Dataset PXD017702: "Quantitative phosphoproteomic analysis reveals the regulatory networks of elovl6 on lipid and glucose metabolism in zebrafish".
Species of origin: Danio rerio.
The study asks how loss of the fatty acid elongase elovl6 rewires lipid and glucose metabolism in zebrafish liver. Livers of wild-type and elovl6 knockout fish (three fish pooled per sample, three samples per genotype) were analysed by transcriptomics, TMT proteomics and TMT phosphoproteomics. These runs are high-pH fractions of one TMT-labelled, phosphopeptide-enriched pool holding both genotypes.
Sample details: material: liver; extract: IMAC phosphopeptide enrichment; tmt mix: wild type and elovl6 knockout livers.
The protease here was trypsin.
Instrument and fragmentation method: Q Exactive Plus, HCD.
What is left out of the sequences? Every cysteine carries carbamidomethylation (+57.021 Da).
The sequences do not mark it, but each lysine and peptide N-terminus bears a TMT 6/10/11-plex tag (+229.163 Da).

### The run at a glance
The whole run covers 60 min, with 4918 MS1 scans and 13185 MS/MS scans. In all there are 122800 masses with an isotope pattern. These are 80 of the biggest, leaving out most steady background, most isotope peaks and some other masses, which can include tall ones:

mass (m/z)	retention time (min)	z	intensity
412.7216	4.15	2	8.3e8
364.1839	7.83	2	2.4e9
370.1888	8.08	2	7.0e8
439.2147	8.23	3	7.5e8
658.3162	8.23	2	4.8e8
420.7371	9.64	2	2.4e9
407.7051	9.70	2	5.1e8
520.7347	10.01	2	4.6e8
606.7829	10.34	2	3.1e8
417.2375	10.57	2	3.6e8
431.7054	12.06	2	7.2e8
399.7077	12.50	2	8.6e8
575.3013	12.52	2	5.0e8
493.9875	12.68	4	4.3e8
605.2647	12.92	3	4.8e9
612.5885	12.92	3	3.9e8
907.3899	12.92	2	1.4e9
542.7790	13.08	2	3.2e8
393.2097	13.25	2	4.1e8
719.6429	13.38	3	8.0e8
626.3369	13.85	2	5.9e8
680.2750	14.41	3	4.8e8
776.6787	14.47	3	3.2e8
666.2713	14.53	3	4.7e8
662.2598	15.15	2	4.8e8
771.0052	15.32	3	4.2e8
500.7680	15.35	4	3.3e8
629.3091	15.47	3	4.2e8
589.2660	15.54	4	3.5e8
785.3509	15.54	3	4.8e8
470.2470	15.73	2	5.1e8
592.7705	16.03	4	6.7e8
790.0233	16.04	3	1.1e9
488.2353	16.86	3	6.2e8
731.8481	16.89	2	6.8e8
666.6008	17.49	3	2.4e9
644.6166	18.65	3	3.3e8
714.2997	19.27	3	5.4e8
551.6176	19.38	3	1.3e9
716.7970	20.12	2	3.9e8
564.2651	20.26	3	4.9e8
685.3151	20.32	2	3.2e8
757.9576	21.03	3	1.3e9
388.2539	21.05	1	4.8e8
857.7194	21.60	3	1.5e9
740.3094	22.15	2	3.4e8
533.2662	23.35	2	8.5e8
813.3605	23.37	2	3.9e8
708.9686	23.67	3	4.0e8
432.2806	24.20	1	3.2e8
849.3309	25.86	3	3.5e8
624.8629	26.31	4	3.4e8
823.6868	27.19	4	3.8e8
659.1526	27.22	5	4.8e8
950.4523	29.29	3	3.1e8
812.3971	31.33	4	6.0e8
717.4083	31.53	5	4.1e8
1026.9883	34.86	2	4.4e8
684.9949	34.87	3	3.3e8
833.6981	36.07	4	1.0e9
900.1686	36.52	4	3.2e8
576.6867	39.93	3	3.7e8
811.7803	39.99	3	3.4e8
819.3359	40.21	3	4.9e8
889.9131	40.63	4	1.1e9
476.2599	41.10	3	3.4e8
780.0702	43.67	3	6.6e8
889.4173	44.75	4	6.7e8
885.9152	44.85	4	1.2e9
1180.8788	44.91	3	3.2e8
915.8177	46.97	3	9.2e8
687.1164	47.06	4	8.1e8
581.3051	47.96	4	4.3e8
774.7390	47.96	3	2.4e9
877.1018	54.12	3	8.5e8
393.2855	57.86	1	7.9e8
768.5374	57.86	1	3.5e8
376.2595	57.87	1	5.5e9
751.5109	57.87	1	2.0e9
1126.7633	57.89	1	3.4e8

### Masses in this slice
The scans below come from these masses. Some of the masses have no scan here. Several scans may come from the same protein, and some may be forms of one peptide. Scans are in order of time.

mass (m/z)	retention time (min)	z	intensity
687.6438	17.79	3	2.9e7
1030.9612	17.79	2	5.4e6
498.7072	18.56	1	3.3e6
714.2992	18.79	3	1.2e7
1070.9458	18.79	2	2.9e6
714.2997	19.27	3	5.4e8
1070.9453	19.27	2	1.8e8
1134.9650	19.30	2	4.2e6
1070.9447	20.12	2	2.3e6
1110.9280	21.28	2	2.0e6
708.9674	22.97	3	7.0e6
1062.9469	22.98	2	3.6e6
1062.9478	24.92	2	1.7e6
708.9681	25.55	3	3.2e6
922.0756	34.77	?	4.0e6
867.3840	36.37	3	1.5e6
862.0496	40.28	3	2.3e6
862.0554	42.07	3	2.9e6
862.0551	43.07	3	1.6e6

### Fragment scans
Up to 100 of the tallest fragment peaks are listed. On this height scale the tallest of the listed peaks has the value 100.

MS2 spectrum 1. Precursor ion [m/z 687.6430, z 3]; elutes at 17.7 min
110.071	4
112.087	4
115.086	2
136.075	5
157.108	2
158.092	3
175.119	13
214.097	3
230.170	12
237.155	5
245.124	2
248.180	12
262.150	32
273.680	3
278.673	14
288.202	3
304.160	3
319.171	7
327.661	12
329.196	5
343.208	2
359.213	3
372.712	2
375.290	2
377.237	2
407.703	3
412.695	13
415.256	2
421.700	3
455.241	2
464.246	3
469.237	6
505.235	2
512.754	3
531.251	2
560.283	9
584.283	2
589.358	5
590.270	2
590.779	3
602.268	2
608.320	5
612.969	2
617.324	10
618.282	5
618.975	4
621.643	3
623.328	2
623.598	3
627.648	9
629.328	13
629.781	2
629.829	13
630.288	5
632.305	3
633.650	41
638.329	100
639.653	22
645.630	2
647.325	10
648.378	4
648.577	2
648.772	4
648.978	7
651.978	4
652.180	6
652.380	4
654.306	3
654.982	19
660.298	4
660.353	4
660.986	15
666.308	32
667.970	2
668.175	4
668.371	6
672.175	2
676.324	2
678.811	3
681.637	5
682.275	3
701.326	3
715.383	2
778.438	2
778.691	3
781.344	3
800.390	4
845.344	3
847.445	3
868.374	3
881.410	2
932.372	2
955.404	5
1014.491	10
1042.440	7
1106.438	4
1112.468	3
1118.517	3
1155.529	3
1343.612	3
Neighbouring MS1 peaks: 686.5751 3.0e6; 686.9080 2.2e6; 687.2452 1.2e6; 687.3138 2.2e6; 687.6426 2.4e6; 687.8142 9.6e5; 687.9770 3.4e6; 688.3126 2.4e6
Ion assignments: {"y1": 175.119, "y2": 262.150, "y3": 319.171, "y6": 682.275, "y7": 845.344, "y8": 932.372, "y10": 1106.438, "b2++": 237.155, "b3++": 327.661, "b5++": 421.700, "y1-H2O": 157.108, "y1-NH3": 158.092, "y2-NH3": 245.124, "y5-CH4SO": 531.251, "y6-CH4SO": 618.282, "y7-CH4SO": 781.344, "y8-CH4SO": 868.374, "y9-CH4SO": 955.404, "y10-CH4SO": 1042.440, "y11-CH4SO": 1155.529, "y13-CH4SO": 1343.612, "b3-H3PO4++": 278.673, "b4-H3PO4++": 329.196, "b5-H3PO4++": 372.712, "b5-H2O++": 412.695, "b6-H2O++": 469.237, "b7-H2O++": 512.754, "prec-H3PO4+++": 654.982, "prec-CH4SO+++": 666.308, "prec-H2O+++": 681.637, "R-NH3 immonium": 112.087, "Y immonium": 136.075, "cleaved tag": 230.170}
Possible identities: {"SRT[+79.9663]TSLSSSYSM[+15.9949]EGSR": "80%", "S[+79.9663]RTTSLSSSYSM[+15.9949]EGSR": "15%"}
The doubt is over which residue is modified.

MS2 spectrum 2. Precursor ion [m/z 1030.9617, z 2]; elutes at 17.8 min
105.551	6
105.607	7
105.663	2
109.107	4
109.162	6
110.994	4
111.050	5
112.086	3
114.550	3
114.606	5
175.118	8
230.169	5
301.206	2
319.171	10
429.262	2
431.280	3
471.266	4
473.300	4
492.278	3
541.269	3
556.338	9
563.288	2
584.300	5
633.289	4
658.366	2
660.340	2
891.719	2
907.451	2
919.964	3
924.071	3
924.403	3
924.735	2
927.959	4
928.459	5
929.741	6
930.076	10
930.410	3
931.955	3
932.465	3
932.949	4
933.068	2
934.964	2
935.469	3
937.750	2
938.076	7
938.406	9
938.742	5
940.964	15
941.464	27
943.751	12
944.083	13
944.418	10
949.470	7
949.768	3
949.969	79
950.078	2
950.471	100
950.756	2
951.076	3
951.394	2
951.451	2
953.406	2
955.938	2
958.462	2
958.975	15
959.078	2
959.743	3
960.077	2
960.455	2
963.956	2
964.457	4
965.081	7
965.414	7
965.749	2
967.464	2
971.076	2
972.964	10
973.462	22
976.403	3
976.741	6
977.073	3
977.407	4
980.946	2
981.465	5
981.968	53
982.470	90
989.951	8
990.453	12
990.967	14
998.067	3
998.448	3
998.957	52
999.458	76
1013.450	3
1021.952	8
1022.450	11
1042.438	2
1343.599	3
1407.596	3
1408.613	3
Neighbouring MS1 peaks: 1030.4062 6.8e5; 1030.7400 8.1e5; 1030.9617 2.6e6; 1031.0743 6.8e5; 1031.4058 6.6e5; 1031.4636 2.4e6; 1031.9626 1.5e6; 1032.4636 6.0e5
Ion assignments: {"y1": 175.118, "y3": 319.171, "y13": 1407.596, "b2": 473.300, "y10-CH4SO": 1042.438, "y13-CH4SO": 1343.599, "b3-H3PO4": 556.338, "prec-H3PO4++": 981.968, "prec-CH4SO++": 998.957, "prec-H2O++": 1021.952, "prec-NH3++": 1022.450, "R-NH3 immonium": 112.086, "cleaved tag": 230.169, "prec-H3PO4++ M+1": 982.470, "prec-CH4SO++ M+1": 999.458}
Possible identities: {"SRT[+79.9663]TSLSSSYSM[+15.9949]EGSR": "35%", "S[+79.9663]RTTSLSSSYSM[+15.9949]EGSR": "25%", "SRTTS[+79.9663]LSSSYSM[+15.9949]EGSR": "10%", "SRTTSLS[+79.9663]SSYSM[+15.9949]EGSR": "5%", "another sequence or form": "25%"}
The doubt is over which residue is modified.

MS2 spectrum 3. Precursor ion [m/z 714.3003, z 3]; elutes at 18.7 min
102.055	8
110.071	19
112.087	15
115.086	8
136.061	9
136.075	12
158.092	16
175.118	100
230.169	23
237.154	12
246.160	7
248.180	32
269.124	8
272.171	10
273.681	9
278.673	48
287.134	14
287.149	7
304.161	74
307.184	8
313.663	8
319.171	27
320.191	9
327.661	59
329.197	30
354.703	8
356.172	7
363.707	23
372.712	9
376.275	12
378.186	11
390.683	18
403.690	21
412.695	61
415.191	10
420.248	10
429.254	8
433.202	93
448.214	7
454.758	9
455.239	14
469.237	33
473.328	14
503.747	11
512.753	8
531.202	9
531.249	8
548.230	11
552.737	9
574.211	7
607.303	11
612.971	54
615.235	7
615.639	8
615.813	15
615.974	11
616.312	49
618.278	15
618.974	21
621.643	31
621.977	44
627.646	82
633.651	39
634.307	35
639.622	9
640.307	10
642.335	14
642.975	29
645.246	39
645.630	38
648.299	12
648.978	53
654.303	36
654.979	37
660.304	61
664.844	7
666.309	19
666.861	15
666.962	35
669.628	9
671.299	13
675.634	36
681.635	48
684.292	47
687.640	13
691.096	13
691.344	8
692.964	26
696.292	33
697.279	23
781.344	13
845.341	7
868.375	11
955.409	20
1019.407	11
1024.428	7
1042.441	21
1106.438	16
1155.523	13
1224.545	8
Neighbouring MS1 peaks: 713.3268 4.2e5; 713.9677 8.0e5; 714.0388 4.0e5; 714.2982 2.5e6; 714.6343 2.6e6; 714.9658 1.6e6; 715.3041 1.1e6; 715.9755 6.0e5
Ion assignments: {"y1": 175.118, "y3": 319.171, "y4": 448.214, "y7": 845.341, "y9": 1019.407, "y10": 1106.438, "b2++": 237.154, "b3++": 327.661, "b4++": 378.186, "y1-NH3": 158.092, "y5-CH4SO": 531.249, "y6-CH4SO": 618.278, "y7-CH4SO": 781.344, "y8-CH4SO": 868.375, "y9-CH4SO": 955.409, "y10-CH4SO": 1042.441, "y11-CH4SO": 1155.523, "b3-H3PO4++": 278.673, "b4-H3PO4++": 329.197, "b5-H3PO4++": 412.695, "b6-H3PO4++": 469.237, "b7-H3PO4++": 512.753, "b7-H2O++": 552.737, "prec-H3PO4+++": 681.635, "prec-CH4SO+++": 692.964, "E immonium": 102.055, "R-NH3 immonium": 112.087, "Y immonium": 136.075, "cleaved tag": 230.169}
Possible identities: {"SRT[+79.9663]TS[+79.9663]LSSSYSM[+15.9949]EGSR": "85%", "S[+79.9663]RTTS[+79.9663]LSSSYSM[+15.9949]EGSR": "10%"}
The doubt is over which residue is modified.

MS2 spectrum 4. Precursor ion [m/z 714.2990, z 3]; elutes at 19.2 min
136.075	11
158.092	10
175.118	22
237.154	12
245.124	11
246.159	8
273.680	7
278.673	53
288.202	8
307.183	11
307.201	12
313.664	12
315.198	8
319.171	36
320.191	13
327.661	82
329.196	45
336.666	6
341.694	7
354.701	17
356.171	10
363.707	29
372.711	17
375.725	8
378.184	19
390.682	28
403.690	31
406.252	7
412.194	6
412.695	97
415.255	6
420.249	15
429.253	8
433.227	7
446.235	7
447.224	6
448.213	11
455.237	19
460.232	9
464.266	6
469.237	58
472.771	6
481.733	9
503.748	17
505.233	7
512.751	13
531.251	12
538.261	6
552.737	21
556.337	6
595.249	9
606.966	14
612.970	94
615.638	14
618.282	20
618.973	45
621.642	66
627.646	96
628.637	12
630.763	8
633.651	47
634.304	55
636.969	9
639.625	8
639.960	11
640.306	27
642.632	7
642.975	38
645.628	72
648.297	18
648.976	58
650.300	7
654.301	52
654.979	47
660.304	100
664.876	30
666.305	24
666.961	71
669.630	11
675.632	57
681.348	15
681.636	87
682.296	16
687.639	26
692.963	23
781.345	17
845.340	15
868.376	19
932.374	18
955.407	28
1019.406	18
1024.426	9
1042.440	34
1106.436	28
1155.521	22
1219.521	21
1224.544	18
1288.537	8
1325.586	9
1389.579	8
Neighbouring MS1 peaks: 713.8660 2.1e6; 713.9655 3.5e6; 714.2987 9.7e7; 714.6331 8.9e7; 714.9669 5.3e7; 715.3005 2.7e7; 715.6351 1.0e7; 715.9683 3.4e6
The same precursor as scan 3. The peaks in common include scan 3's b3++, b4++, y1, y3, y4, y7, y9 and y10.
Ion assignments: {"y1": 175.118, "y3": 319.171, "y4": 448.213, "y5": 595.249, "y7": 845.340, "y8": 932.374, "y9": 1019.406, "y10": 1106.436, "y11": 1219.521, "b2++": 237.154, "b3++": 327.661, "b4++": 378.184, "y1-NH3": 158.092, "y2-NH3": 245.124, "y5-CH4SO": 531.251, "y6-CH4SO": 618.282, "y7-CH4SO": 781.345, "y8-CH4SO": 868.376, "y9-CH4SO": 955.407, "y10-CH4SO": 1042.440, "y11-CH4SO": 1155.521, "y12-H3PO4": 1288.537, "y13-H3PO4": 1389.579, "b3-H3PO4": 556.337, "b3-H3PO4++": 278.673, "b4-H3PO4++": 329.196, "b5-H3PO4++": 412.695, "b6-H3PO4++": 469.237, "b7-H3PO4++": 512.751, "b7-H2O++": 552.737, "prec-H3PO4+++": 681.636, "prec-CH4SO+++": 692.963, "Y immonium": 136.075}
Possible identities: {"SRT[+79.9663]TS[+79.9663]LSSSYSM[+15.9949]EGSR": "80%", "S[+79.9663]RTTS[+79.9663]LSSSYSM[+15.9949]EGSR": "15%"}
The doubt is over which residue is modified.

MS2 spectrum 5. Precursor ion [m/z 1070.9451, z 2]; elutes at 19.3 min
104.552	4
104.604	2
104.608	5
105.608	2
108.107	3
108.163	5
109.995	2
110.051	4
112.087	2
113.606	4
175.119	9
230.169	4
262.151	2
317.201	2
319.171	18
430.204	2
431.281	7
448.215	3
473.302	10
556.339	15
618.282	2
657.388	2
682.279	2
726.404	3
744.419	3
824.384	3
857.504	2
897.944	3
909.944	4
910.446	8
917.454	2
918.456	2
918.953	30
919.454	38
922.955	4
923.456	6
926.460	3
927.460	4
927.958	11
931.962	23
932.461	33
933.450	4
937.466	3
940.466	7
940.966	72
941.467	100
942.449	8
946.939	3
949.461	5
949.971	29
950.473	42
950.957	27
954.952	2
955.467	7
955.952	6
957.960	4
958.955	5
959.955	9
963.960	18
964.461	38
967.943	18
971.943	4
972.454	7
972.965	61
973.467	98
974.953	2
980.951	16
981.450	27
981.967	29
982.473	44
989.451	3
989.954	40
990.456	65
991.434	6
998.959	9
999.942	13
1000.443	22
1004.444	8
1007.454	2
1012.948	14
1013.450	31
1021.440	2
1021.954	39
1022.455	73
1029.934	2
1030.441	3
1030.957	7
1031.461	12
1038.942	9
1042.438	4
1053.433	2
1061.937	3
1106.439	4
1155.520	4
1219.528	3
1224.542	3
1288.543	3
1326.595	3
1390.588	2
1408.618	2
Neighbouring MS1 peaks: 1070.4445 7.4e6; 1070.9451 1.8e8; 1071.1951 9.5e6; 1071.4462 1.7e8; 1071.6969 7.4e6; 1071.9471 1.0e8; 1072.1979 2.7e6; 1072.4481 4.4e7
Ion assignments: {"y1": 175.119, "y2": 262.151, "y3": 319.171, "y4": 448.215, "y6": 682.279, "b1": 317.201, "b2": 473.302, "y4-H2O": 430.204, "y6-CH4SO": 618.282, "y12-H3PO4": 1288.543, "b3-H3PO4": 556.339, "b4-H3PO4": 657.388, "b5-H3PO4": 744.419, "b5-H2O": 824.384, "b6-H3PO4": 857.504, "b6-H2O": 937.466, "prec-H3PO4++": 1021.954, "prec-CH4SO++": 1038.942, "prec-H2O++": 1061.937, "R-NH3 immonium": 112.087, "cleaved tag": 230.169, "prec-H3PO4++ M+1": 1022.455}
Possible identities: {"SRT[+79.9663]TSLSS[+79.9663]SYSM[+15.9949]EGSR": "20%", "SRT[+79.9663]TS[+79.9663]LSSSYSM[+15.9949]EGSR": "20%", "SRT[+79.9663]TSLSSS[+79.9663]YSM[+15.9949]EGSR": "15%", "SRT[+79.9663]TSLS[+79.9663]SSYSM[+15.9949]EGSR": "10%", "another sequence or form": "35%"}
The doubt is over which residue is modified.

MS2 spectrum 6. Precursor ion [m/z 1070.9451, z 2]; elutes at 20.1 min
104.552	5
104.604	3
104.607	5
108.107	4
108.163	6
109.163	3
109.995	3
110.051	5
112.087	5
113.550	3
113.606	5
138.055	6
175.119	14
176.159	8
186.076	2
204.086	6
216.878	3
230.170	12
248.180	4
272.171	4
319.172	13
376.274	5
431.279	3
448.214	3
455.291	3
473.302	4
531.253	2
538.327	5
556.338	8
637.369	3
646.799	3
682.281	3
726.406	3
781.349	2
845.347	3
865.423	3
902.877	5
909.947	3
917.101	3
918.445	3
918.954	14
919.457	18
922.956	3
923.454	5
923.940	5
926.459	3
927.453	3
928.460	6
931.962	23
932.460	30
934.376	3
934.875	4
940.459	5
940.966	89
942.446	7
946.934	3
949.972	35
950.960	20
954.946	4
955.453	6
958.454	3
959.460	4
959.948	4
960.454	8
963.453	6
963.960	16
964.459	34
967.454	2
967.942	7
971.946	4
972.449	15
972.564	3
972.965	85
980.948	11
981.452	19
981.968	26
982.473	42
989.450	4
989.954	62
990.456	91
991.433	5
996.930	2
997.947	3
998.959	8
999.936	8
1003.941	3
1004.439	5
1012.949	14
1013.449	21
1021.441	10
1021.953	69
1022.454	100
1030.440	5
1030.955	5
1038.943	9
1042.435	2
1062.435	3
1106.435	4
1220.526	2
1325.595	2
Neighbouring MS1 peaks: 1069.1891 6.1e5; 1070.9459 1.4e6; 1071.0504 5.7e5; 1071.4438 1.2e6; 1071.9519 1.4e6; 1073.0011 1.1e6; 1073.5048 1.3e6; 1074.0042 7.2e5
Ion assignments: {"y1": 175.119, "y3": 319.172, "y4": 448.214, "y6": 682.281, "y7": 845.347, "y10": 1106.435, "y5-CH4SO": 531.253, "y7-CH4SO": 781.349, "y10-CH4SO": 1042.435, "b2-H3PO4": 455.291, "b3-H3PO4": 556.338, "prec-H3PO4++": 1021.953, "prec-CH4SO++": 1038.943, "prec-NH3++": 1062.435, "R-NH3 immonium": 112.087, "cleaved tag": 230.170, "prec-H3PO4++ M+1": 1022.454}
Possible identities: {"S[+79.9663]RTTS[+79.9663]LSSSYSM[+15.9949]EGSR": "20%", "SRT[+79.9663]TS[+79.9663]LSSSYSM[+15.9949]EGSR": "20%", "SRTT[+79.9663]S[+79.9663]LSSSYSM[+15.9949]EGSR": "5%", "S[+79.9663]RTT[+79.9663]SLSSSYSM[+15.9949]EGSR": "5%", "another sequence or form": "50%"}
The doubt is over which residue is modified.

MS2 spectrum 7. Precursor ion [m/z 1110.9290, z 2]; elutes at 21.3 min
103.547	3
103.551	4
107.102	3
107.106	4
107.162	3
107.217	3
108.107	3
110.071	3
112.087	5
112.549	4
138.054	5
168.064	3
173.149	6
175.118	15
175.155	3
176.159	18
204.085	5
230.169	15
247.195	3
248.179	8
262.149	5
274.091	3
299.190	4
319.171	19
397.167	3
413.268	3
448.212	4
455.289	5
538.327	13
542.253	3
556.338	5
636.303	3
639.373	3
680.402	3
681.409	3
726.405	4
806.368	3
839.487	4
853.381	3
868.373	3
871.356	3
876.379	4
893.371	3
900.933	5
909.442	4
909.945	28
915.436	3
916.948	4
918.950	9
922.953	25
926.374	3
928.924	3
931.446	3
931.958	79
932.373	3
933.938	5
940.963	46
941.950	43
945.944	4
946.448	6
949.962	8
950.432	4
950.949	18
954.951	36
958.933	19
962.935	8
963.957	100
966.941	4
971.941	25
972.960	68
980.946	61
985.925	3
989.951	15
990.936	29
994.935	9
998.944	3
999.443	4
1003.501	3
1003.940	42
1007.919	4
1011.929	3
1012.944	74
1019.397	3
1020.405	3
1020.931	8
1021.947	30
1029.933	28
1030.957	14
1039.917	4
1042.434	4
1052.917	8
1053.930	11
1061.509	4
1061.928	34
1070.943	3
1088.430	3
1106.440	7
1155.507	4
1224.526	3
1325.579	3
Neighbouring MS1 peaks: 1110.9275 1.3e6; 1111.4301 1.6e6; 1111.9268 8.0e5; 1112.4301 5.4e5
Ion assignments: {"y1": 175.118, "y2": 262.149, "y3": 319.171, "y4": 448.212, "y8": 932.373, "y9": 1019.397, "y10": 1106.440, "b1": 397.167, "y8-CH4SO": 868.373, "y10-CH4SO": 1042.434, "y10-H2O": 1088.430, "b2-H3PO4": 455.289, "b3-H3PO4": 556.338, "b3-H2O": 636.303, "prec-H3PO4++": 1061.928, "R-NH3 immonium": 112.087, "cleaved tag": 230.169, "y9 M+1": 1020.405}
Possible identities: {"S[+79.9663]RTT[+79.9663]S[+79.9663]LSSSYSM[+15.9949]EGSR": "30%", "S[+79.9663]RT[+79.9663]TS[+79.9663]LSSSYSM[+15.9949]EGSR": "20%", "S[+79.9663]RTTS[+79.9663]LS[+79.9663]SSYSM[+15.9949]EGSR": "10%", "S[+79.9663]RT[+79.9663]T[+79.9663]SLSSSYSM[+15.9949]EGSR": "5%", "another sequence or form": "35%"}
The doubt is over which residue is modified.

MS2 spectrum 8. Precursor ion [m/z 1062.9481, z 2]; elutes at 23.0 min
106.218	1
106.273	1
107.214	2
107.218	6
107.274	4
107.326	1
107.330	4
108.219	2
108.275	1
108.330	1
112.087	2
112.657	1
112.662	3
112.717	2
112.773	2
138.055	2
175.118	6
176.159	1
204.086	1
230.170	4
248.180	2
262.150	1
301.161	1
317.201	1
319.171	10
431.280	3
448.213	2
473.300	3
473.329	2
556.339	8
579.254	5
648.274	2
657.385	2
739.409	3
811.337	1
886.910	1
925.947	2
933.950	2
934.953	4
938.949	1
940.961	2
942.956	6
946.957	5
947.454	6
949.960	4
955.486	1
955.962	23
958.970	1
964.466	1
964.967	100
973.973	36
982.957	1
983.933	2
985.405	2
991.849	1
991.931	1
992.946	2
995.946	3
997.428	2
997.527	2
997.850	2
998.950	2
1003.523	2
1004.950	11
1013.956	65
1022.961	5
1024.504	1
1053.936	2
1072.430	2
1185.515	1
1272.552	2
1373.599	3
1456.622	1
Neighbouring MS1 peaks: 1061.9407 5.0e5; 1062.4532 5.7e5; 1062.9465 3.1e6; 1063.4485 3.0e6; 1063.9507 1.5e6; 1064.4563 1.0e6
Compared with scan 3, the neutral mass is about 16.00 Da lighter. The peaks in common include scan 3's y1, y3 and y4.
Ion assignments: {"y1": 175.118, "y2": 262.150, "y3": 319.171, "y4": 448.213, "y5": 579.254, "b1": 317.201, "b2": 473.300, "b6": 955.486, "y3-H2O": 301.161, "y6-H3PO4": 648.274, "y7-H3PO4": 811.337, "y9-H3PO4": 985.405, "y10-H3PO4": 1072.430, "y11-H3PO4": 1185.515, "y12-H3PO4": 1272.552, "y13-H3PO4": 1373.599, "b3-H3PO4": 556.339, "b4-H3PO4": 657.385, "b7-H2O": 1024.504, "prec-H3PO4++": 1013.956, "prec-H2O++": 1053.936, "R-NH3 immonium": 112.087, "cleaved tag": 230.170}
Possible identities: {"SRT[+79.9663]TSLSSSYS[+79.9663]MEGSR": "85%", "another sequence or form": "15%"}

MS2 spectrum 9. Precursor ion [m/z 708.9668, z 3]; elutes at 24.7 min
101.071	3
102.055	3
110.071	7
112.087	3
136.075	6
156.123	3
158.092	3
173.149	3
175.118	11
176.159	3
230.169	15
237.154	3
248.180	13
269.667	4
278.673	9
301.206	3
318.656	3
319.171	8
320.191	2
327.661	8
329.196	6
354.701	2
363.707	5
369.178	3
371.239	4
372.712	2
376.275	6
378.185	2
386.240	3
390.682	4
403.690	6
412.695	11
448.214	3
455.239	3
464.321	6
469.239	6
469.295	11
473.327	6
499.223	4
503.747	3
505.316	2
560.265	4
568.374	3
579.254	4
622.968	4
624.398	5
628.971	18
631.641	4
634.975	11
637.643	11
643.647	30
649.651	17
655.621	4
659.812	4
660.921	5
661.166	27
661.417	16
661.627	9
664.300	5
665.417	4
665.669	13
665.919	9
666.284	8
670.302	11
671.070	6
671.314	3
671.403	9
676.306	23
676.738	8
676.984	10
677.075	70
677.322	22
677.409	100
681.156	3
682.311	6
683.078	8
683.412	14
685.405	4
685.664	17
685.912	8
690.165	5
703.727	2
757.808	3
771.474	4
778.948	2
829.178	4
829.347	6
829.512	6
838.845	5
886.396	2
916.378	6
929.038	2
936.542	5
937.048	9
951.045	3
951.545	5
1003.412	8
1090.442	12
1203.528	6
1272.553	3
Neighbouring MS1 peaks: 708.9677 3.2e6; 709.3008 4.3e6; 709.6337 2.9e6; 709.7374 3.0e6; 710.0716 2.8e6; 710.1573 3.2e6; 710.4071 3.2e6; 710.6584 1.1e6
Ion assignments: {"y1": 175.118, "y3": 319.171, "y4": 448.214, "y5": 579.254, "y6": 666.284, "y7": 829.347, "y8": 916.378, "y9": 1003.412, "y10": 1090.442, "y11": 1203.528, "b2++": 237.154, "b3++": 327.661, "b4++": 378.185, "y1-NH3": 158.092, "y12-H3PO4": 1272.553, "b3-H3PO4++": 278.673, "b3-H2O++": 318.656, "b4-H3PO4++": 329.196, "b4-H2O++": 369.178, "b5-H3PO4++": 412.695, "b6-H3PO4++": 469.239, "prec-H3PO4+++": 676.306, "E immonium": 102.055, "R-NH3 immonium": 112.087, "Y immonium": 136.075, "cleaved tag": 230.169}
Possible identities: {"SRT[+79.9663]TS[+79.9663]LSSSYSMEGSR": "45%", "S[+79.9663]RTTS[+79.9663]LSSSYSMEGSR": "45%"}
The doubt is over which residue is modified.

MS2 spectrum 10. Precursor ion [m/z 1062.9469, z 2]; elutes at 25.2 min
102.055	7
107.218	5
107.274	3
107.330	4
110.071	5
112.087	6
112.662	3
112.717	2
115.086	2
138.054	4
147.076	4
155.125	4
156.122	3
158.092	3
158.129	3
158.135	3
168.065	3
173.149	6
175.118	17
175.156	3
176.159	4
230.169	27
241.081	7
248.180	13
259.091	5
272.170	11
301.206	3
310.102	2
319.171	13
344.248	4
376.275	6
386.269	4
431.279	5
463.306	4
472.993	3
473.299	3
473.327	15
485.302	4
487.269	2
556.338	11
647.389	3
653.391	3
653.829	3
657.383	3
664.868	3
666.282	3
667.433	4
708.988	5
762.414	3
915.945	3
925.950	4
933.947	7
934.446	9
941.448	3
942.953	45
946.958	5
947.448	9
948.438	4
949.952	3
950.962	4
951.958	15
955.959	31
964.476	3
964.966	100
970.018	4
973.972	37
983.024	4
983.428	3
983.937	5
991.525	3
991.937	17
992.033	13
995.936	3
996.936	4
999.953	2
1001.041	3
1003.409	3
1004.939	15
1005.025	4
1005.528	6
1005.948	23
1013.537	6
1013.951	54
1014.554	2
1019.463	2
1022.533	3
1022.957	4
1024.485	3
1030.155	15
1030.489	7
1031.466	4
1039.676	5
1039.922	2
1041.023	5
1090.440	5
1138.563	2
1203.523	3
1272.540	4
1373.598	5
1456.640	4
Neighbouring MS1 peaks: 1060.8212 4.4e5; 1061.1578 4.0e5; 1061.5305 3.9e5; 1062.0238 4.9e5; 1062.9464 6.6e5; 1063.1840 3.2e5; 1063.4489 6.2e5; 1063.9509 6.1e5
Same precursor as scan 8, but 2 min later. A modification may sit on another residue here, which would move the fragments between the two sites. Recurring here: that scan's b2, y1 and y3.
Ion assignments: {"y1": 175.118, "y3": 319.171, "y6": 666.282, "y9": 1003.409, "y10": 1090.440, "y11": 1203.523, "b2": 473.299, "y1-NH3": 158.092, "y12-H3PO4": 1272.540, "y13-H3PO4": 1373.598, "b3-H3PO4": 556.338, "b4-H3PO4": 657.383, "b7-H3PO4": 1024.485, "prec-H3PO4++": 1013.951, "E immonium": 102.055, "R-NH3 immonium": 112.087, "cleaved tag": 230.169}
Possible identities: {"SRT[+79.9663]TS[+79.9663]LSSSYSMEGSR": "55%", "S[+79.9663]RTTS[+79.9663]LSSSYSMEGSR": "40%"}
The doubt is over which residue is modified.

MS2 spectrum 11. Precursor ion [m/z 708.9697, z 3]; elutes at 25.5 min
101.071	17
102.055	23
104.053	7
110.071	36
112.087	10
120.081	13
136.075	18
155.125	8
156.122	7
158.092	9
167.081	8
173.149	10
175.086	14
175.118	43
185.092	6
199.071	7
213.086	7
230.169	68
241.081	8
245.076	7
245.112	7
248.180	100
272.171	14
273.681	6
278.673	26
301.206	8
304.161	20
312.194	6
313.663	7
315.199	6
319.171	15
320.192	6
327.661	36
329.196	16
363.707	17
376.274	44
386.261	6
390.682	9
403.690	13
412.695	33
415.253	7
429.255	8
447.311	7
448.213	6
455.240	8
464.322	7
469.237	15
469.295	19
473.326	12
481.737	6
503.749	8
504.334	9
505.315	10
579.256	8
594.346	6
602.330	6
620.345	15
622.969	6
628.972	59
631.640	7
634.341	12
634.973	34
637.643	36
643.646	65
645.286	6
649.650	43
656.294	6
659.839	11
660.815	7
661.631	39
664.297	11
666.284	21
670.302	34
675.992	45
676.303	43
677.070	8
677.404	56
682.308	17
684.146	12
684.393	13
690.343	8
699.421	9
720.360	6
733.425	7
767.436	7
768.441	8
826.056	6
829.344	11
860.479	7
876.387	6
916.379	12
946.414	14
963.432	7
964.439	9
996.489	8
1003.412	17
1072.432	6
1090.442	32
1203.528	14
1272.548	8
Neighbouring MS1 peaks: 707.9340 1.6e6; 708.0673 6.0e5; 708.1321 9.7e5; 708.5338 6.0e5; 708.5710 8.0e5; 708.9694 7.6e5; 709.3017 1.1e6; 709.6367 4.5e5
Same neutral mass as scan 8, at another charge, but 3 min later. A modification may sit on another residue here, which would move the fragments between the two sites. The peaks in common include scan 8's y1, y3, y4 and y5.
Ion assignments: {"y1": 175.118, "y3": 319.171, "y4": 448.213, "y5": 579.256, "y6": 666.284, "y7": 829.344, "y8": 916.379, "y9": 1003.412, "y10": 1090.442, "y11": 1203.528, "b3++": 327.661, "y1-NH3": 158.092, "y10-H2O": 1072.432, "y12-H3PO4": 1272.548, "b3-H3PO4++": 278.673, "b4-H3PO4++": 329.196, "b5-H3PO4++": 412.695, "b6-H3PO4++": 469.237, "prec-H3PO4+++": 676.303, "E immonium": 102.055, "M immonium": 104.053, "R-NH3 immonium": 112.087, "Y immonium": 136.075, "cleaved tag": 230.169}
Possible identities: {"S[+79.9663]RTTS[+79.9663]LSSSYSMEGSR": "70%", "SRT[+79.9663]TS[+79.9663]LSSSYSMEGSR": "30%"}
The doubt is over which residue is modified.

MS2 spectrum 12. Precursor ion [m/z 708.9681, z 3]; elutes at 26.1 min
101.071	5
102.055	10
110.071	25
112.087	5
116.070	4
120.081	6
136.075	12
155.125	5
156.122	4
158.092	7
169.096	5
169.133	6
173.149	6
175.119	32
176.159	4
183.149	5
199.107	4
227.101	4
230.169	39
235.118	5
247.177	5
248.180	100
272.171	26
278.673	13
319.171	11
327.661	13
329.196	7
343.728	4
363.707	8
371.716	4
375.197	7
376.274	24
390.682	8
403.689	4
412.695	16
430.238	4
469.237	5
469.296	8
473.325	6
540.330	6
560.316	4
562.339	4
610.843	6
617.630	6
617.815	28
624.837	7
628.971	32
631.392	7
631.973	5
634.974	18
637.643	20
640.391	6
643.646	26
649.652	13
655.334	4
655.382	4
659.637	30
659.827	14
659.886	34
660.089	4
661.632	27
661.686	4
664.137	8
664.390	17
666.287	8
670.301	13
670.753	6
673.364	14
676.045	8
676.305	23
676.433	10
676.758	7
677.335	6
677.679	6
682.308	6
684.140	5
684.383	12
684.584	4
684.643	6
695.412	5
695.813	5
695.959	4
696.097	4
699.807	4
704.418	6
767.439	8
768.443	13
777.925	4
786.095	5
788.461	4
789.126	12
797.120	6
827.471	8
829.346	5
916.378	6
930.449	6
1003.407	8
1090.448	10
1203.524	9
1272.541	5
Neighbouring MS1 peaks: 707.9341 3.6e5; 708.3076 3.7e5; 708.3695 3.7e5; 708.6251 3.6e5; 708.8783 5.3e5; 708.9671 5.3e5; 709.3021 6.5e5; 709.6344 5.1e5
Compared with scan 3, this peptide measures about 16.00 Da lighter. The peaks in common include that scan's b3++, y1 and y3. Moved by the same mass: that scan's y7 to 829.346, y9 to 1003.407, y10 to 1090.448.
Ion assignments: {"y1": 175.119, "y3": 319.171, "y6": 666.287, "y7": 829.346, "y8": 916.378, "y9": 1003.407, "y10": 1090.448, "y11": 1203.524, "b3++": 327.661, "y1-NH3": 158.092, "y12-H3PO4": 1272.541, "y12-H2O++": 676.758, "b3-H3PO4++": 278.673, "b4-H3PO4++": 329.196, "b5-H3PO4++": 412.695, "b6-H3PO4++": 469.237, "prec-H3PO4+++": 676.305, "E immonium": 102.055, "R-NH3 immonium": 112.087, "Y immonium": 136.075, "cleaved tag": 230.169}
Possible identities: {"S[+79.9663]RTTS[+79.9663]LSSSYSMEGSR": "65%", "SRT[+79.9663]TS[+79.9663]LSSSYSMEGSR": "30%"}
The doubt is over which residue is modified.

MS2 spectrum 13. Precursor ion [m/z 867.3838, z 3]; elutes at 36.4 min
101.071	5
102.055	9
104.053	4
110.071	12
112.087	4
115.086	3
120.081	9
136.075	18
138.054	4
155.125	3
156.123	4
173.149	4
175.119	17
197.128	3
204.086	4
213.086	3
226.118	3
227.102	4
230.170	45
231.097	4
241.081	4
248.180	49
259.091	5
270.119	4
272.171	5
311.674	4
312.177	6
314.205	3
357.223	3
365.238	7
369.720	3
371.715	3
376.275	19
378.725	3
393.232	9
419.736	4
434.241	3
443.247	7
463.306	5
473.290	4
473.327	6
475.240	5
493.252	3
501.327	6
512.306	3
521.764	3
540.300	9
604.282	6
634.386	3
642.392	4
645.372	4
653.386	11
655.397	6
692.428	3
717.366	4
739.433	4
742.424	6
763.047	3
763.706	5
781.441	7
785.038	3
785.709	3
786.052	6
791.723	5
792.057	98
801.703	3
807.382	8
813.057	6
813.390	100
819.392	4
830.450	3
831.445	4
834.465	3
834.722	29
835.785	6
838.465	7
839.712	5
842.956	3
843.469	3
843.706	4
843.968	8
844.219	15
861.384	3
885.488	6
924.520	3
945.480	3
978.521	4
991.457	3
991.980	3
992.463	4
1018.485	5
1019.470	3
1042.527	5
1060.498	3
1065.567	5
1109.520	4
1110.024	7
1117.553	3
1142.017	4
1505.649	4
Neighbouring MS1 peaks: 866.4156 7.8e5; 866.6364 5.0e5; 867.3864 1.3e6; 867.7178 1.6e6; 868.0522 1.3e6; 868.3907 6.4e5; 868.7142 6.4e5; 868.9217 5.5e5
Ion assignments: {"y1": 175.119, "b1": 393.232, "b2": 540.300, "b3": 653.386, "b4": 781.441, "b5": 838.465, "b7": 1042.527, "y3-H3PO4": 357.223, "b7-CH4SO": 978.521, "a1": 365.238, "a2": 512.306, "prec-H3PO4+++": 834.722, "prec-H2O+++": 861.384, "Q immonium": 101.071, "M immonium": 104.053, "R-NH3 immonium": 112.087, "F immonium": 120.081, "Y immonium": 136.075, "cleaved tag": 230.170}
Possible identities: {"YFIQGM[+15.9949]GYMASSCM[+15.9949]TRLS[+79.9663]R": "60%", "YFIQGM[+15.9949]GYMASS[+79.9663]CM[+15.9949]TRLSR": "10%", "YFIQGM[+15.9949]GYMAS[+79.9663]SCM[+15.9949]TRLSR": "10%", "YFIQGM[+15.9949]GYMASSCM[+15.9949]T[+79.9663]RLSR": "5%"}
The doubt is over which residue is modified.

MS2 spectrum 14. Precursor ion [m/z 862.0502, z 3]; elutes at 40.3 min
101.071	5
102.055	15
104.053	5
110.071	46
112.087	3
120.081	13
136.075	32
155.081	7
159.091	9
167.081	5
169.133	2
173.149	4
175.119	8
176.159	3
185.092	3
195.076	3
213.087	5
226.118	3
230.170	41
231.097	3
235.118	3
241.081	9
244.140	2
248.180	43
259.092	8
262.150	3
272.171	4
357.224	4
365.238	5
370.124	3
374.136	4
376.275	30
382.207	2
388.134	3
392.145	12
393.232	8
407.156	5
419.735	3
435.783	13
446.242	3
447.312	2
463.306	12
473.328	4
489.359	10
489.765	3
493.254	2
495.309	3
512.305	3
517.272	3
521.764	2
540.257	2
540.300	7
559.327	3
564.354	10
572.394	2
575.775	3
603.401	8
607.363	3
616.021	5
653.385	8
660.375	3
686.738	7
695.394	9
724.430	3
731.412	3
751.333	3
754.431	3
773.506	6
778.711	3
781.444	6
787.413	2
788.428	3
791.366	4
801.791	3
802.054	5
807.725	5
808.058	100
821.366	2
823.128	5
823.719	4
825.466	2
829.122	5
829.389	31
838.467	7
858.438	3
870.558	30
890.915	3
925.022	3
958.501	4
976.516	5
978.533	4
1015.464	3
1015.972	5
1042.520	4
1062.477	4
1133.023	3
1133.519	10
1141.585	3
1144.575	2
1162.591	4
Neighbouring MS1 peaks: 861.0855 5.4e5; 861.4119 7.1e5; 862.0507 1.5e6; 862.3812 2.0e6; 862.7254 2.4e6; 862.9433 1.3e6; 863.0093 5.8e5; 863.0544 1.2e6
Ion assignments: {"y1": 175.119, "b1": 393.232, "b2": 540.300, "b3": 653.385, "b4": 781.444, "b5": 838.467, "b7": 1042.520, "y2-H3PO4": 244.140, "y3-H3PO4": 357.224, "y9-H3PO4++": 540.257, "y10-H3PO4++": 575.775, "y13-H3PO4++": 751.333, "b8-CH4SO": 1141.585, "a1": 365.238, "a2": 512.305, "prec-H3PO4+++": 829.389, "Q immonium": 101.071, "M immonium": 104.053, "R-NH3 immonium": 112.087, "F immonium": 120.081, "Y immonium": 136.075, "cleaved tag": 230.170}
Possible identities: {"YFIQGM[+15.9949]GYMASSCMTRLS[+79.9663]R": "60%", "YFIQGM[+15.9949]GYMASSCMT[+79.9663]RLSR": "20%", "YFIQGM[+15.9949]GYMASS[+79.9663]CMTRLSR": "10%", "YFIQGM[+15.9949]GYMAS[+79.9663]SCMTRLSR": "10%"}
The doubt is over which residue is modified.

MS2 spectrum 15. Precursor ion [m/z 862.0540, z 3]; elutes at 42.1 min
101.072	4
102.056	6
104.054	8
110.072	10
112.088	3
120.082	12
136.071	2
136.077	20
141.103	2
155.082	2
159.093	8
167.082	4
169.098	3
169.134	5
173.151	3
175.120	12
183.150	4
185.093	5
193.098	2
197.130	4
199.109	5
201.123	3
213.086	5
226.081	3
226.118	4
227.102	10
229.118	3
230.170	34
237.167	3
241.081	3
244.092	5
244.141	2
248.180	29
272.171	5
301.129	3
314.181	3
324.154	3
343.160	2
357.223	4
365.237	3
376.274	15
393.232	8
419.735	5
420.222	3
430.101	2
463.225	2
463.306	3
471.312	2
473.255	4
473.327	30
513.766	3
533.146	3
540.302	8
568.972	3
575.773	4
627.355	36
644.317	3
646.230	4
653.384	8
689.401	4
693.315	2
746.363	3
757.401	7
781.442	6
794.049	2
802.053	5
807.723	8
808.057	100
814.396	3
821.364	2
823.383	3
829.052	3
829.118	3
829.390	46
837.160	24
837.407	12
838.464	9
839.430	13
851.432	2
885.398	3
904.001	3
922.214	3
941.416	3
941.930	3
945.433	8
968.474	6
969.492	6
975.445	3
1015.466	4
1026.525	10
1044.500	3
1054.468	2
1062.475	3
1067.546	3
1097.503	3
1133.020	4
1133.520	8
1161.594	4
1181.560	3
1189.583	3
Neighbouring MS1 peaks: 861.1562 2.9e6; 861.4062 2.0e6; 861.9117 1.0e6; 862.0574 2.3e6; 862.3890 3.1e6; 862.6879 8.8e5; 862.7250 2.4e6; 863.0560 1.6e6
Ion assignments: {"y1": 175.120, "b1": 393.232, "b2": 540.302, "b3": 653.384, "b4": 781.442, "b5": 838.464, "b7": 1026.525, "b8": 1189.583, "y2-H3PO4": 244.141, "y3-H3PO4": 357.223, "y10-H3PO4++": 575.773, "a1": 365.237, "a8": 1161.594, "prec-H3PO4+++": 829.390, "Q immonium": 101.072, "M immonium": 104.054, "R-NH3 immonium": 112.088, "F immonium": 120.082, "Y immonium": 136.077, "cleaved tag": 230.170}
Possible identities: {"YFIQGMGYM[+15.9949]ASSCMTRLS[+79.9663]R": "90%"}

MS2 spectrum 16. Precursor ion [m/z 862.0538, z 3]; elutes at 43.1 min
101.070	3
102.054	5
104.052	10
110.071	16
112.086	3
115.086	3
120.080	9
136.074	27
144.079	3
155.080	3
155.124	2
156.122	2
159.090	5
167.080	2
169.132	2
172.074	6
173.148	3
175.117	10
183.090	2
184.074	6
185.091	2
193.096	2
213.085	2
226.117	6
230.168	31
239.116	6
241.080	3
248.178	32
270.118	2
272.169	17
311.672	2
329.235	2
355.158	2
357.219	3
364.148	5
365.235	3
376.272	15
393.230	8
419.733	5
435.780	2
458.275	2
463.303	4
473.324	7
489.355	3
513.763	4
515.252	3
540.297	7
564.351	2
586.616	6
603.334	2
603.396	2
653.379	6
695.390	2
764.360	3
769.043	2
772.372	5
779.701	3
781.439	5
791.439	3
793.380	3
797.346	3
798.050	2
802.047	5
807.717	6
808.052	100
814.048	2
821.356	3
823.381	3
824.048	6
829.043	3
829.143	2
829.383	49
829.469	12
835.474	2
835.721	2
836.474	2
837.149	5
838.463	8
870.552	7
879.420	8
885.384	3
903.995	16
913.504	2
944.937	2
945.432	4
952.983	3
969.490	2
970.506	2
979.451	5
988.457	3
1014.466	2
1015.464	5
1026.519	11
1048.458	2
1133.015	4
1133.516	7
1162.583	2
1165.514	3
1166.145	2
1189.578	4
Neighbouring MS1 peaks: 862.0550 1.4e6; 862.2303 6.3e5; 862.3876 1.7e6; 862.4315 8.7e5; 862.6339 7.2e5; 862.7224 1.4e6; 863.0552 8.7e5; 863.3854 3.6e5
Same precursor as scan 15. The peaks in common include that scan's b1, b2, b3, b4, b5, b7, b8 and y1.
Ion assignments: {"y1": 175.117, "b1": 393.230, "b2": 540.297, "b3": 653.379, "b4": 781.439, "b5": 838.463, "b6": 969.490, "b7": 1026.519, "b8": 1189.578, "y3-H3PO4": 357.219, "a1": 365.235, "prec-H3PO4+++": 829.383, "Q immonium": 101.070, "M immonium": 104.052, "R-NH3 immonium": 112.086, "F immonium": 120.080, "Y immonium": 136.074, "cleaved tag": 230.168}
Possible identities: {"YFIQGMGYM[+15.9949]ASSCMTRLS[+79.9663]R": "60%", "YFIQGMGYM[+15.9949]ASSCMT[+79.9663]RLSR": "10%", "YFIQGMGYMAS[+79.9663]SCM[+15.9949]TRLSR": "10%", "YFIQGMGYM[+15.9949]ASS[+79.9663]CMTRLSR": "10%"}
The doubt is over which residue is modified.

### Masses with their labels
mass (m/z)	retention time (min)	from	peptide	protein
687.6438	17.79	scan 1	SRT[+79.9663]TSLSSSYSM[+15.9949]EGSR (site uncertain)	ndrg2
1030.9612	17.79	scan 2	SRT[+79.9663]TSLSSSYSM[+15.9949]EGSR (only a guess)	ndrg2, if the peptide is right
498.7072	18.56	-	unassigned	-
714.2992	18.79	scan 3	SRT[+79.9663]TS[+79.9663]LSSSYSM[+15.9949]EGSR (site uncertain)	ndrg2
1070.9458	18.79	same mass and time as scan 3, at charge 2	SRT[+79.9663]TS[+79.9663]LSSSYSM[+15.9949]EGSR (site uncertain)	ndrg2
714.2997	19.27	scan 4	SRT[+79.9663]TS[+79.9663]LSSSYSM[+15.9949]EGSR (site uncertain)	ndrg2
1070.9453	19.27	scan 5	SRT[+79.9663]TSLSS[+79.9663]SYSM[+15.9949]EGSR (only a guess)	ndrg2, if the peptide is right
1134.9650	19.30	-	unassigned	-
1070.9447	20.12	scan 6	S[+79.9663]RTTS[+79.9663]LSSSYSM[+15.9949]EGSR (only a guess)	ndrg2, if the peptide is right
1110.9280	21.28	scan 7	S[+79.9663]RTT[+79.9663]S[+79.9663]LSSSYSM[+15.9949]EGSR (only a guess)	ndrg2, if the peptide is right
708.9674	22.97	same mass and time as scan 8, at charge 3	SRT[+79.9663]TSLSSSYS[+79.9663]MEGSR	ndrg2
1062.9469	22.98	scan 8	SRT[+79.9663]TSLSSSYS[+79.9663]MEGSR	ndrg2
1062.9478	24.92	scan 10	SRT[+79.9663]TS[+79.9663]LSSSYSMEGSR (site uncertain)	ndrg2
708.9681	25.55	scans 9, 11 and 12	S[+79.9663]RTTS[+79.9663]LSSSYSMEGSR (site uncertain)	ndrg2
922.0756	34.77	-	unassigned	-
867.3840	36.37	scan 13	YFIQGM[+15.9949]GYMASSCM[+15.9949]TRLS[+79.9663]R (site uncertain)	ndrg2
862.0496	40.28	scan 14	YFIQGM[+15.9949]GYMASSCMTRLS[+79.9663]R (site uncertain)	ndrg2
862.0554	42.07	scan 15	YFIQGMGYM[+15.9949]ASSCMTRLS[+79.9663]R	ndrg2
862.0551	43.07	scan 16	YFIQGMGYM[+15.9949]ASSCMTRLS[+79.9663]R (site uncertain)	ndrg2

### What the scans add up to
- Scans 1, 3, 4, 8, 9, 10, 11, 12, 13, 14, 15 and 16: 2 peptides of Protein NDRG2 (ndrg2, Q5PR98). These scans cover residues 307-341 of its 368 residues. Scans 2, 5, 6 and 7 may belong here too.